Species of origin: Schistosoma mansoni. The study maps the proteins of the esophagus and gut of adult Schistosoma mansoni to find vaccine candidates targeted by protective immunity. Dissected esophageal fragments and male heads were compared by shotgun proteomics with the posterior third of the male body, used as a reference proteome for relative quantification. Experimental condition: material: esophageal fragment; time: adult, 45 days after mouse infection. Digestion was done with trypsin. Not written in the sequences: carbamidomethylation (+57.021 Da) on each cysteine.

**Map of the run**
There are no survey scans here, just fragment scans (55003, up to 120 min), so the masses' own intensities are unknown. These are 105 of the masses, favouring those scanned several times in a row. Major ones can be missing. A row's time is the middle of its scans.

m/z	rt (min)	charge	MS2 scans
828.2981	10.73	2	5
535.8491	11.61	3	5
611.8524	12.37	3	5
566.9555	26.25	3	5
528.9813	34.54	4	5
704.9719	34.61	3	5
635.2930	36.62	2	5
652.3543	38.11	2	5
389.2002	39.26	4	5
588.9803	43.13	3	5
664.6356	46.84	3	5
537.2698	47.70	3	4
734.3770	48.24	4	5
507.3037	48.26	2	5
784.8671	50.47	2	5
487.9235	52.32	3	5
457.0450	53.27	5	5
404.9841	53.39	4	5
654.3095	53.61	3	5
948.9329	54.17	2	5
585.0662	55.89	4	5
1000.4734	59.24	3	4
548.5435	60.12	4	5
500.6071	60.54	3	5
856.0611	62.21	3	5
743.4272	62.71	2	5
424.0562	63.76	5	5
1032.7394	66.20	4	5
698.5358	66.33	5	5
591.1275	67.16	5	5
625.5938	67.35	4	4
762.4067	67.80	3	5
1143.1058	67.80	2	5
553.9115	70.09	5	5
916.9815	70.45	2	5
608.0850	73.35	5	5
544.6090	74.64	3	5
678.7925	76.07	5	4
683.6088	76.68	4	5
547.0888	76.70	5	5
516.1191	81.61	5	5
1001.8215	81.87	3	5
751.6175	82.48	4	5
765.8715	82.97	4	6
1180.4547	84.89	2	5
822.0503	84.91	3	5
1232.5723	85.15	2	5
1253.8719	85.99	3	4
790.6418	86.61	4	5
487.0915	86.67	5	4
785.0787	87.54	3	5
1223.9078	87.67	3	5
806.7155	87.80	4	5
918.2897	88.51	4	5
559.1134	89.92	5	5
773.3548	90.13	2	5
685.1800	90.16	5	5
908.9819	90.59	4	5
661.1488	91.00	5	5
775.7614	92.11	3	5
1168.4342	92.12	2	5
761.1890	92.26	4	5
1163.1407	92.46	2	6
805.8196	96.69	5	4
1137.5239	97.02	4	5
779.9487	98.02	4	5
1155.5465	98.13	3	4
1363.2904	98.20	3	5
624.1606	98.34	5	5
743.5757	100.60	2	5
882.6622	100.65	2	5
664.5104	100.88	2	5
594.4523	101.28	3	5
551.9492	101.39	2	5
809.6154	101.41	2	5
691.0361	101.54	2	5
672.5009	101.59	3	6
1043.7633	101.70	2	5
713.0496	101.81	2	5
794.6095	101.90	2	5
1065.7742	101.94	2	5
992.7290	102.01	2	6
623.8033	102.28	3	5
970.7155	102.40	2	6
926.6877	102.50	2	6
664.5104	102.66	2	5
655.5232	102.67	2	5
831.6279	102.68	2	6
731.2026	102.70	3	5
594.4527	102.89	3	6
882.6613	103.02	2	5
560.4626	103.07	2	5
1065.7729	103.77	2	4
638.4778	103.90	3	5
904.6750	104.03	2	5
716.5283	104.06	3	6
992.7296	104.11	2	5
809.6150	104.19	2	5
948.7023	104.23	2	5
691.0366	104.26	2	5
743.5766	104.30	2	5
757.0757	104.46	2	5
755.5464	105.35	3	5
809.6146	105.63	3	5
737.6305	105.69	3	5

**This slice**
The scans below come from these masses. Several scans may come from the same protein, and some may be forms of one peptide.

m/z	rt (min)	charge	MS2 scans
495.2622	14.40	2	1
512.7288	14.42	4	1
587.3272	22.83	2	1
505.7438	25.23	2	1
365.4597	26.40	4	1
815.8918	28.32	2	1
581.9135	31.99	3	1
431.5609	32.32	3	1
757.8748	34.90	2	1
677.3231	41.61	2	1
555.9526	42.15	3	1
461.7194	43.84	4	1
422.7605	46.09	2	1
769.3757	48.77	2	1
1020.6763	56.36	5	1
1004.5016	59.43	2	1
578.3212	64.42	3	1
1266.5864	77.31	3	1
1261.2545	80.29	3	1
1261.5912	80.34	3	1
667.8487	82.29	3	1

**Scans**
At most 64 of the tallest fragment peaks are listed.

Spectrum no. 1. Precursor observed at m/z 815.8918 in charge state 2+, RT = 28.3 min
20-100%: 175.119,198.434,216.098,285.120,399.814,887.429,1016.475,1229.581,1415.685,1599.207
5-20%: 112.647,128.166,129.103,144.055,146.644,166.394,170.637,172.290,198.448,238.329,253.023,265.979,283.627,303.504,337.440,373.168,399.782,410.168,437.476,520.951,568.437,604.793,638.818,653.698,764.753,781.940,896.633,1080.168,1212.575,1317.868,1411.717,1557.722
Potential peptides:
1) SQSVNVENNQELNR (prob. 0.90)
Source protein: Putative golgin IMH1 (A0A5K4ECR3)
Peak labels:
175.119 → y1
887.429 → y7
1016.475 → y8
1229.581 → y10
1415.685 → y12
216.098 → b2
1212.575 → y10-NH3
285.120 → b3-H2O

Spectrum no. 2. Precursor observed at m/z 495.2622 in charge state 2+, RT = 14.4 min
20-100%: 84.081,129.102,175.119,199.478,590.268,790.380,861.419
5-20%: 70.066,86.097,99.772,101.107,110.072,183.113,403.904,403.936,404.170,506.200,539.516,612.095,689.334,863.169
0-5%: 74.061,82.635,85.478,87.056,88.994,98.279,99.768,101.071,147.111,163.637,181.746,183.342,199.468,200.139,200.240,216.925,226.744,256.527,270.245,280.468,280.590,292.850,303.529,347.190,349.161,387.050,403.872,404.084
Potential peptides:
1) KATVHYDR (prob. 0.99)
Source protein: RNA and export factor binding protein, putative (A0A3Q0KBU1)
Peak labels:
175.119 → y1
590.268 → y4
689.334 → y5
790.380 → y6
861.419 → y7
200.139 → b2
183.113 → b2-NH3
101.107 → a1
74.061 → immonium T
84.081 → immonium K-NH3
110.072 → immonium H

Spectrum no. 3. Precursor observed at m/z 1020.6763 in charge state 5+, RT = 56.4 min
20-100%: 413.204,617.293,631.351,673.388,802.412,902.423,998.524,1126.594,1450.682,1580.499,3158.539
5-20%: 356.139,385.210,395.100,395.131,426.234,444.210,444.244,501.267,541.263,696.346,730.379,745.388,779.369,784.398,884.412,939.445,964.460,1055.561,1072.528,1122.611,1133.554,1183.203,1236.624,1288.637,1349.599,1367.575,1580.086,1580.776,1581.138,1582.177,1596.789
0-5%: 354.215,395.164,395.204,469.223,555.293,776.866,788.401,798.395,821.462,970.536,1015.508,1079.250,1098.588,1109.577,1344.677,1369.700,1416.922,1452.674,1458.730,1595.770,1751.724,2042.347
Potential peptides: none found

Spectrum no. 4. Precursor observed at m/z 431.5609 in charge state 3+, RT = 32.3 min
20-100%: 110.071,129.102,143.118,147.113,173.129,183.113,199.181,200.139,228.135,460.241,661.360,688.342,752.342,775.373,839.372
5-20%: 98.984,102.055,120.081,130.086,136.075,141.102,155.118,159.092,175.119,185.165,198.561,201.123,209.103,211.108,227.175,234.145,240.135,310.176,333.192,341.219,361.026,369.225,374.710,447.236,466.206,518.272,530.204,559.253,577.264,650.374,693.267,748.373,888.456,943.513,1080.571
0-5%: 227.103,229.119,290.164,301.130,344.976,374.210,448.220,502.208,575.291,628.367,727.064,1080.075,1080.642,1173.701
Potential peptides:
1) IINLSSM[Oxidation]AHYK (prob. 0.99)
Source protein: Retinol dehydrogenase 12 (A0A3Q0KVF6)
Peak labels:
147.113 → y1
310.176 → y2
447.236 → y3
518.272 → y4
752.342 → y6
839.372 → y7
227.175 → b2
341.219 → b3
628.367 → b6
129.102 → y1-H2O
130.086 → y1-NH3
688.342 → y6-CH4SO
775.373 → y7-CH4SO
888.456 → y8-CH4SO
199.181 → a2
110.071 → immonium H
136.075 → immonium Y

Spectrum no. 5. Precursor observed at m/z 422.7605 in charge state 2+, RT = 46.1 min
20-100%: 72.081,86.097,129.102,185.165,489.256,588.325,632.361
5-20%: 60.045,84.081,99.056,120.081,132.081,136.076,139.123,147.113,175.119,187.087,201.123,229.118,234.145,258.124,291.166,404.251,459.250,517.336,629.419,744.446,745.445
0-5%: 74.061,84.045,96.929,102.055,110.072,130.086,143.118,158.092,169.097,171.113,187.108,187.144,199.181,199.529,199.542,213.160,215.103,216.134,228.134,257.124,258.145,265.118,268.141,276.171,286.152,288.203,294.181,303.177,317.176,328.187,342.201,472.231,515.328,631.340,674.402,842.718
Potential peptides:
1) VLDILGSK (prob. 0.99)
Source protein: Nicotinamide phosphoribosyltransferase (G4VE80)
Peak labels:
147.113 → y1
234.145 → y2
291.166 → y3
404.251 → y4
517.336 → y5
632.361 → y6
745.445 → y7
213.160 → b2
328.187 → b3
129.102 → y1-H2O
130.086 → y1-NH3
216.134 → y2-H2O
185.165 → a2
143.118 → int LG-CO
171.113 → int LG
201.123 → int LD-CO
229.118 → int LD
258.145 → int LGS
342.201 → int LDI
60.045 → immonium S
72.081 → immonium V
84.081 → immonium K-NH3
86.097 → immonium L/I

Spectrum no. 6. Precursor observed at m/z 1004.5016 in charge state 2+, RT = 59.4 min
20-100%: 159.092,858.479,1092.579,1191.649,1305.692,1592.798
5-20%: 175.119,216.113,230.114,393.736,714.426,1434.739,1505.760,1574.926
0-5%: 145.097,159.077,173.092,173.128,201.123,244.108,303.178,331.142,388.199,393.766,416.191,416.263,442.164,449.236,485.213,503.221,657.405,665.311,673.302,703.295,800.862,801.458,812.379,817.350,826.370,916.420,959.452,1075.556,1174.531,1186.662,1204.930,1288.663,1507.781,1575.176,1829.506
Potential peptides:
1) TAGWSAENVSFGSGGALLQR (prob. 0.99)
Source protein: Nicotinamide phosphoribosyltransferase (G4VE80)
Peak labels:
175.119 → y1
303.178 → y2
416.263 → y3
657.405 → y6
714.426 → y7
801.458 → y8
858.479 → y9
1092.579 → y11
1191.649 → y12
1305.692 → y13
1434.739 → y14
1505.760 → y15
1592.798 → y16
173.092 → b2
230.114 → b3
416.191 → b4
503.221 → b5
817.350 → b8
916.420 → b9
1075.556 → y11-NH3
1288.663 → y13-NH3
485.213 → b5-H2O
145.097 → a2
388.199 → a4
159.077 → int SA
216.113 → int GW-CO
244.108 → int GW
331.142 → int GWS
159.092 → immonium W

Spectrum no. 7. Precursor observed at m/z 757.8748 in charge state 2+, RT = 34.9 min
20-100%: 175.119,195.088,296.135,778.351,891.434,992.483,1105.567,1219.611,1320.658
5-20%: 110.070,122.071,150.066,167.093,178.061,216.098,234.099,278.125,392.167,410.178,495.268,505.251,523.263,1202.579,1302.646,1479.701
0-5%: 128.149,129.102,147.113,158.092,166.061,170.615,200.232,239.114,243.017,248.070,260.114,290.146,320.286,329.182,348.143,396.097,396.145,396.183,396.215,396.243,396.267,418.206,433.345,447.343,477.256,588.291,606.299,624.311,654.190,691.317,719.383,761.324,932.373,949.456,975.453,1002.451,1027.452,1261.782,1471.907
Potential peptides:
1) GHTNITISCLQDR (prob. 0.99)
Source protein: PID domain-containing protein (G4LX29)
Peak labels:
175.119 → y1
290.146 → y2
418.206 → y3
691.317 → y5
778.351 → y6
891.434 → y7
992.483 → y8
1105.567 → y9
1219.611 → y10
1320.658 → y11
195.088 → b2
296.135 → b3
410.178 → b4
523.263 → b5
624.311 → b6
158.092 → y1-NH3
761.324 → y6-NH3
975.453 → y8-NH3
1202.579 → y10-NH3
1302.646 → y11-H2O
278.125 → b3-H2O
392.167 → b4-H2O
505.251 → b5-H2O
606.299 → b6-H2O
719.383 → b7-H2O
167.093 → a2
495.268 → a5
216.098 → int TN
239.114 → int HT
248.070 → int SC
329.182 → int TNI
110.070 → immonium H

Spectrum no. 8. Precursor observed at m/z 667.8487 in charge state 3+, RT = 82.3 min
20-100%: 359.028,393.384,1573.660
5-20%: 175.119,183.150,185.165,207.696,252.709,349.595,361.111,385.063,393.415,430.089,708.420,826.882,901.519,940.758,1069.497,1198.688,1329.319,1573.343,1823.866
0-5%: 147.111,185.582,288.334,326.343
Potential peptides: no peptide assigned

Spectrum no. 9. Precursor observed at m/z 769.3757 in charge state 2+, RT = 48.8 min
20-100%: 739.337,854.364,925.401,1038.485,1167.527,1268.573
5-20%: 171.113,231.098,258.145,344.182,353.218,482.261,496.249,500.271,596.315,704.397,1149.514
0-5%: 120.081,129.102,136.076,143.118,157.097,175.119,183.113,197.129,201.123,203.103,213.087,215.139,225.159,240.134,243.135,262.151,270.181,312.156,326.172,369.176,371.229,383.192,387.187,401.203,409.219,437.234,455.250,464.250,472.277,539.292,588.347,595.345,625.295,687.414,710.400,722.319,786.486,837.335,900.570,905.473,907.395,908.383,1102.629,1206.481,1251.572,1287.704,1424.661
Potential peptides:
1) LGVTEIADNESFSR (prob. 0.99)
Source protein: PID domain-containing protein (G4LX29)
Peak labels:
175.119 → y1
262.151 → y2
409.219 → y3
496.249 → y4
625.295 → y5
739.337 → y6
854.364 → y7
925.401 → y8
1038.485 → y9
1167.527 → y10
1268.573 → y11
1424.661 → y13
171.113 → b2
270.181 → b3
371.229 → b4
500.271 → b5
837.335 → y7-NH3
907.395 → y8-H2O
908.383 → y8-NH3
1149.514 → y10-H2O
353.218 → b4-H2O
482.261 → b5-H2O
595.345 → b6-H2O
143.118 → a2
472.277 → a5
129.102 → int GV-CO
157.097 → int GV
183.113 → int VT-H2O
201.123 → int VT
203.103 → int TE-CO
213.087 → int TE-H2O
215.139 → int EI-CO
231.098 → int TE
240.134 → int GVT-H2O
243.135 → int EI
258.145 → int GVT
326.172 → int TEI-H2O
344.182 → int TEI
387.187 → int GVTE
120.081 → immonium F

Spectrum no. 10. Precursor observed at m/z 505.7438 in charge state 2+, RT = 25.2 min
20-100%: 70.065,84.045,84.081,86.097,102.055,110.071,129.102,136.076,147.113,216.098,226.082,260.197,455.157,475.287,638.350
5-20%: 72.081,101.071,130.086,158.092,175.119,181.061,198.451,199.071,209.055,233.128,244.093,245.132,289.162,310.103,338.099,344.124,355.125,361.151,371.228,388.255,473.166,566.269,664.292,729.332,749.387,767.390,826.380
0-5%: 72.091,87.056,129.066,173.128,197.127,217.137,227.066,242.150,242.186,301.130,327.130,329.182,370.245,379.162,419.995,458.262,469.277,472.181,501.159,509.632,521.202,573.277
Potential peptides:
1) ENEYSQLK (prob. 0.99)
Source protein: Retinol dehydrogenase 12 (A0A3Q0KVF6)
Peak labels:
147.113 → y1
260.197 → y2
388.255 → y3
475.287 → y4
638.350 → y5
767.390 → y6
244.093 → b2
129.102 → y1-H2O
130.086 → y1-NH3
242.186 → y2-H2O
370.245 → y3-H2O
371.228 → y3-NH3
458.262 → y4-NH3
749.387 → y6-H2O
226.082 → b2-H2O
227.066 → b2-NH3
355.125 → b3-H2O
102.055 → a1
216.098 → a2
242.150 → int QL
329.182 → int SQL
361.151 → int YSQ-H2O
379.162 → int YSQ
84.045 → immonium E-H2O
84.081 → immonium K-NH3
86.097 → immonium L/I
87.056 → immonium N
101.071 → immonium Q
136.076 → immonium Y

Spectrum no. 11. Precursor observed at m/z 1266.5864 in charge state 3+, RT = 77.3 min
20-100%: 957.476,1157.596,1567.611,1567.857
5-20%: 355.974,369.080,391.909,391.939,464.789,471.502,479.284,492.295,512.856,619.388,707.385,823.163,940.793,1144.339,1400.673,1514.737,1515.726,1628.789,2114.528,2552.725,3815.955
Potential peptides:
1) STIDM[Oxidation]NNEISAAELFESSTNLNNESLSYQSGFLR (prob. 0.60)
Source protein: PID domain-containing protein (G4LX29), if the peptide is right
Peak labels:
492.295 → y4
707.385 → y6
957.476 → y8
1157.596 → y10
1400.673 → y12
1514.737 → y13

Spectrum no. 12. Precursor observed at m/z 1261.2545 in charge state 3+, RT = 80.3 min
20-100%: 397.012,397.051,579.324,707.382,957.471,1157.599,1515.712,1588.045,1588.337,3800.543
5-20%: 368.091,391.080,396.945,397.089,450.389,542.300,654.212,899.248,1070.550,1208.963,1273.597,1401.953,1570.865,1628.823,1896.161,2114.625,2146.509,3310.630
Potential peptides:
1) STIDMNNEISAAELFESSTNLNNESLSYQSGFLR (prob. 0.60)
Source protein: PID domain-containing protein (G4LX29), if the peptide is right
Peak labels:
579.324 → y5
707.382 → y6
957.471 → y8
1070.550 → y9
1157.599 → y10

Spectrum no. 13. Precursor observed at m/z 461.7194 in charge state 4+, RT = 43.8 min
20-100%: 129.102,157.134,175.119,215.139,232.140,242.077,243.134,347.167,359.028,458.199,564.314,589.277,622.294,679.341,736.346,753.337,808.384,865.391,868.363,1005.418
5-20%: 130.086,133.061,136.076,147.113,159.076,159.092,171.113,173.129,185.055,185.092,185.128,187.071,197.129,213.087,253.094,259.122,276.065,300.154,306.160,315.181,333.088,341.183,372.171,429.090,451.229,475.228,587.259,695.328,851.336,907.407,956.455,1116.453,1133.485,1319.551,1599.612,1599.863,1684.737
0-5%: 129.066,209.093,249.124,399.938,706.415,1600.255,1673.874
Potential peptides:
1) ALPDKWQHDMFQDGR (prob. 0.99)
Source protein: RNA and export factor binding protein, putative (A0A3Q0KBU1)
Peak labels:
175.119 → y1
232.140 → y2
347.167 → y3
475.228 → y4
622.294 → y5
753.337 → y6
868.363 → y7
1005.418 → y8
1133.485 → y9
1319.551 → y10
185.128 → b2
458.199 → y4-NH3
851.336 → y7-NH3
1116.453 → y9-NH3
157.134 → a2
185.092 → int PD-CO
213.087 → int PD
253.094 → int HD
315.181 → int KW
341.183 → int PDK
159.092 → immonium W

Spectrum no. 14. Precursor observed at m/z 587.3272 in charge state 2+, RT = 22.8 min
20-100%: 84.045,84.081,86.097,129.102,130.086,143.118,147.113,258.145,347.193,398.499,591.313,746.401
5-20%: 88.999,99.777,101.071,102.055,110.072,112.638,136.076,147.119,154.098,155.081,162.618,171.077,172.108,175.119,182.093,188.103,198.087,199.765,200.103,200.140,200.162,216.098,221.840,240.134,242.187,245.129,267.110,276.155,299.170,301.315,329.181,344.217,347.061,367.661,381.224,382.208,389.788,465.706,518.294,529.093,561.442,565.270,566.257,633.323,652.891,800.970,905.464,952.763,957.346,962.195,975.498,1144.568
Potential peptides:
1) NTLVIDKENK (prob. 0.85)
Source protein: E3 ubiquitin-protein ligase (A0A3Q0KSJ0)
Peak labels:
147.113 → y1
518.294 → y4
633.323 → y5
746.401 → y6
216.098 → b2
329.181 → b3
129.102 → y1-H2O
130.086 → y1-NH3
198.087 → b2-H2O
188.103 → a2
84.045 → immonium E-H2O
84.081 → immonium K-NH3
86.097 → immonium L/I
102.055 → immonium E

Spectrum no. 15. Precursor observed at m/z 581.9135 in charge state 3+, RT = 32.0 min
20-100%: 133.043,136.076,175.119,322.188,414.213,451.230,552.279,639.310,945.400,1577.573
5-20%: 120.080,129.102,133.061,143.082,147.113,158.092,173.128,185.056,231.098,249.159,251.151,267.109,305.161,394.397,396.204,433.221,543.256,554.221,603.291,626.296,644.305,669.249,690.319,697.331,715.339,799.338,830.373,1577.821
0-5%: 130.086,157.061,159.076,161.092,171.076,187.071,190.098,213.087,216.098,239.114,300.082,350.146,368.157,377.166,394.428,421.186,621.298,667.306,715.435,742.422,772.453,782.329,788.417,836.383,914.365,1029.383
Potential peptides:
1) YLHETADDCSTEFR (prob. 0.99)
Source protein: Nicotinamide phosphoribosyltransferase (G4VE80)
Peak labels:
175.119 → y1
322.188 → y2
451.230 → y3
552.279 → y4
639.310 → y5
799.338 → y6
914.365 → y7
1029.383 → y8
414.213 → b3
543.256 → b4
644.305 → b5
715.339 → b6
830.373 → b7
945.400 → b8
158.092 → y1-NH3
305.161 → y2-NH3
433.221 → y3-H2O
621.298 → y5-H2O
396.204 → b3-H2O
626.296 → b5-H2O
697.331 → b6-H2O
249.159 → a2
159.076 → int AD-CO
187.071 → int AD
213.087 → int ET-H2O
231.098 → int ET
239.114 → int HE-CO
251.151 → int LH
267.109 → int HE
350.146 → int HET-H2O
368.157 → int HET
120.080 → immonium F
133.043 → immonium C(cam)
136.076 → immonium Y

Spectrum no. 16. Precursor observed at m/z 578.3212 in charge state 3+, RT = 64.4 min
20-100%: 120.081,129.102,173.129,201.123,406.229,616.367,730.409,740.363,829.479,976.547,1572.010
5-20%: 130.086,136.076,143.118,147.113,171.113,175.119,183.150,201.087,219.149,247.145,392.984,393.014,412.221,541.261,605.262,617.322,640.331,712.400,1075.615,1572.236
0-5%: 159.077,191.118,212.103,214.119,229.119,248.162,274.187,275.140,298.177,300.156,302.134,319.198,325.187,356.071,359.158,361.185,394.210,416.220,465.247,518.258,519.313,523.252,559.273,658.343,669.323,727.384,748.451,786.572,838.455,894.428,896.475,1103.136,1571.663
Potential peptides:
1) SLGTAEVVFVNPLSATK (prob. 0.99)
Source protein: RNA and export factor binding protein, putative (A0A3Q0KBU1)
Peak labels:
147.113 → y1
248.162 → y2
319.198 → y3
406.229 → y4
519.313 → y5
616.367 → y6
730.409 → y7
829.479 → y8
976.547 → y9
1075.615 → y10
201.123 → b2
559.273 → b6
658.343 → b7
129.102 → y1-H2O
130.086 → y1-NH3
712.400 → y7-H2O
412.221 → b5-H2O
541.261 → b6-H2O
640.331 → b7-H2O
173.129 → a2
143.118 → int LG-CO
159.077 → int GT
171.113 → int LG
201.087 → int AE
212.103 → int NP
214.119 → int VN
219.149 → int VF-CO
229.119 → int EV
247.145 → int VF
298.177 → int PLS
300.156 → int AEV
302.134 → int TAE
325.187 → int NPL
359.158 → int GTAE
361.185 → int FVN
120.081 → immonium F

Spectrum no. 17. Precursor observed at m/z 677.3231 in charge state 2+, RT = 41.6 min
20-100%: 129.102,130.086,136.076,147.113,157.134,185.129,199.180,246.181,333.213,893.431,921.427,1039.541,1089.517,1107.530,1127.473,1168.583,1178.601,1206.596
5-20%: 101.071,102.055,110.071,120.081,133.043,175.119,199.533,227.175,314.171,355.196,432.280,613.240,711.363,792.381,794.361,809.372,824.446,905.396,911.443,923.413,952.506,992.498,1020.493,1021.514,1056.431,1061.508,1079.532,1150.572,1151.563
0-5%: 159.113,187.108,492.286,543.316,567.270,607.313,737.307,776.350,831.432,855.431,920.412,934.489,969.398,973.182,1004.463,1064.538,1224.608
Potential peptides:
1) LLASCSDDMTLK (prob. 0.99)
Source protein: Transducin beta-like (G4M196)
Peak labels:
147.113 → y1
492.286 → y4
607.313 → y5
809.372 → y7
969.398 → y8
1056.431 → y9
1127.473 → y10
227.175 → b2
129.102 → y1-H2O
130.086 → y1-NH3
199.180 → a2
133.043 → immonium C(cam)

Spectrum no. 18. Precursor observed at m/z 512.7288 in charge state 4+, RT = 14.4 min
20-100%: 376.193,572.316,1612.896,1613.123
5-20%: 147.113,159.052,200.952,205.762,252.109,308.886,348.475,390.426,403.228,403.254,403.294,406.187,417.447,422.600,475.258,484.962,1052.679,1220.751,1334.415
Potential peptides:
1) HNQSNHQDNNDATPVNSR (prob. 0.60)
Source protein: PID domain-containing protein (G4LX29), if the peptide is right
Peak labels:
376.193 → y3
475.258 → y4
572.316 → y5
252.109 → b2

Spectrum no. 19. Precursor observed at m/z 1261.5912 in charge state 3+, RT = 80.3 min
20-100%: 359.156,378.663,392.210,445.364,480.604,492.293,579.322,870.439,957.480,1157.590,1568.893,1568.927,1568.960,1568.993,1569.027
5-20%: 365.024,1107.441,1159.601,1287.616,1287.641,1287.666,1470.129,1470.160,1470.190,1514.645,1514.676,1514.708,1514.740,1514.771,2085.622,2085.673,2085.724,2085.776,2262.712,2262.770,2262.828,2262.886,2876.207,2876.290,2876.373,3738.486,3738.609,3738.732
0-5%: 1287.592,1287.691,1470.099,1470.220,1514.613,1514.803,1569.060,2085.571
Potential peptides:
1) STIDMNNEISAAELFESSTNLNNESLSYQSGFLR with an M+1 precursor (prob. 0.55)
Source protein: PID domain-containing protein (G4LX29), if the peptide is right
Peak labels:
492.293 → y4
579.322 → y5
870.439 → y7
957.480 → y8
1157.590 → y10
1514.708 → y13
359.156 → int SAAE

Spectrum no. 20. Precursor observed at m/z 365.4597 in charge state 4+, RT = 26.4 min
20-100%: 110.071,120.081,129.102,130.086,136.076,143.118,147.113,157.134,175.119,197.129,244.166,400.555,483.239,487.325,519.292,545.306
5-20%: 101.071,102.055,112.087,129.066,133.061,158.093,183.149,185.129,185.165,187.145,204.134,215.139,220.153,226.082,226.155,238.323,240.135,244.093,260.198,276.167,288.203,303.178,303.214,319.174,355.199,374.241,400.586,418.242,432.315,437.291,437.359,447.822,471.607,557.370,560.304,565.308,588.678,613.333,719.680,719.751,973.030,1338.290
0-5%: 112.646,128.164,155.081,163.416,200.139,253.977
Potential peptides: unidentified

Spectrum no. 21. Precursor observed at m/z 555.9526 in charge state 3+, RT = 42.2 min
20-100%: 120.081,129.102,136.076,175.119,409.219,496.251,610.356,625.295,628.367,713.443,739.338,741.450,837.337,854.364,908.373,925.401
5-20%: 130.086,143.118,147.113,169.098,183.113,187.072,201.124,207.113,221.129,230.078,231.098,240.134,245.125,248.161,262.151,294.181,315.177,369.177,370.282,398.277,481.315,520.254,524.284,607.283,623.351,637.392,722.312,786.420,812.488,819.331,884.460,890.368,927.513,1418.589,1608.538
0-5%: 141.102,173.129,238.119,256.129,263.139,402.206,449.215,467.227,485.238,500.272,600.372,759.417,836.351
Relative to scan 9, this peptide measures about 128.10 Da heavier. Shared peaks include that scan's y1, y2, y3, y4, y5, y6, y7 and y8. Shifted by that mass: that scan's b3 to 398.277 (b4 here), b5 to 628.367 (b6 here).
Potential peptides:
1) KLGVTEIADNESFSR (prob. 0.99)
Source protein: PID domain-containing protein (G4LX29)
Peak labels:
175.119 → y1
262.151 → y2
409.219 → y3
496.251 → y4
625.295 → y5
739.338 → y6
854.364 → y7
925.401 → y8
398.277 → b4
628.367 → b6
741.450 → b7
812.488 → b8
927.513 → b9
245.125 → y2-NH3
607.283 → y5-H2O
722.312 → y6-NH3
836.351 → y7-H2O
837.337 → y7-NH3
908.373 → y8-NH3
141.102 → b3-H2O++
481.315 → b5-H2O
610.356 → b6-H2O
370.282 → a4
600.372 → a6
173.129 → int VT-CO
183.113 → int VT-H2O
187.072 → int AD
201.124 → int VT
230.078 → int DN
231.098 → int TE
120.081 → immonium F

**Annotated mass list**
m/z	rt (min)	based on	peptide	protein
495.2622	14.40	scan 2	KATVHYDR	RNA and export factor binding protein, putative (A0A3Q0KBU1)
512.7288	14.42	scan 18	HNQSNHQDNNDATPVNSR (uncertain)	PID domain-containing protein (G4LX29), if the peptide is right
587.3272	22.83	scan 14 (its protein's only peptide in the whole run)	NTLVIDKENK	E3 ubiquitin-protein ligase (A0A3Q0KSJ0) (rests on one peptide)
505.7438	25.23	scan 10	ENEYSQLK	Retinol dehydrogenase 12 (A0A3Q0KVF6)
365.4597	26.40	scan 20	not assigned	-
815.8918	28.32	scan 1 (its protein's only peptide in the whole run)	SQSVNVENNQELNR	Putative golgin IMH1 (A0A5K4ECR3) (rests on one peptide)
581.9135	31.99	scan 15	YLHETADDCSTEFR	Nicotinamide phosphoribosyltransferase (G4VE80)
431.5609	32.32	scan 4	IINLSSM[Oxidation]AHYK	Retinol dehydrogenase 12 (A0A3Q0KVF6)
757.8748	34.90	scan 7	GHTNITISCLQDR	PID domain-containing protein (G4LX29)
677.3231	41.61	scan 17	LLASCSDDMTLK	Transducin beta-like (G4M196)
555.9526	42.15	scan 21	KLGVTEIADNESFSR	PID domain-containing protein (G4LX29)
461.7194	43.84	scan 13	ALPDKWQHDMFQDGR	RNA and export factor binding protein, putative (A0A3Q0KBU1)
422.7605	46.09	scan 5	VLDILGSK	Nicotinamide phosphoribosyltransferase (G4VE80)
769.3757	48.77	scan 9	LGVTEIADNESFSR	PID domain-containing protein (G4LX29)
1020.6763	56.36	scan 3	not assigned	-
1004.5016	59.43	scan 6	TAGWSAENVSFGSGGALLQR	Nicotinamide phosphoribosyltransferase (G4VE80)
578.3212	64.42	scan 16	SLGTAEVVFVNPLSATK	RNA and export factor binding protein, putative (A0A3Q0KBU1)
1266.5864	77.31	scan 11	STIDM[Oxidation]NNEISAAELFESSTNLNNESLSYQSGFLR (uncertain)	PID domain-containing protein (G4LX29), if the peptide is right
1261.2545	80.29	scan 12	STIDMNNEISAAELFESSTNLNNESLSYQSGFLR (uncertain)	PID domain-containing protein (G4LX29), if the peptide is right
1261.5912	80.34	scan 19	STIDMNNEISAAELFESSTNLNNESLSYQSGFLR with an M+1 precursor (uncertain)	PID domain-containing protein (G4LX29), if the peptide is right
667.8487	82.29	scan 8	not assigned	-

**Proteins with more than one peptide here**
- Scans 2, 13 and 16: 3 peptides of RNA and export factor binding protein, putative (A0A3Q0KBU1). These scans cover residues 50-64, 105-112 and 116-132 of its 213 residues.
- Scans 4 and 10: 2 peptides of Retinol dehydrogenase 12 (A0A3Q0KVF6). These scans cover residues 175-185 and 197-204 of its 323 residues.
- Scans 5, 6 and 15: 3 peptides of Nicotinamide phosphoribosyltransferase (G4VE80). These scans cover residues 167-180, 311-318 and 357-376 of its 472 residues.
- Scans 7, 9 and 21: 3 peptides of PID domain-containing protein (G4LX29). These scans cover residues 26-40 and 54-66 of its 369 residues. Scans 11, 12, 18 and 19 may belong here too.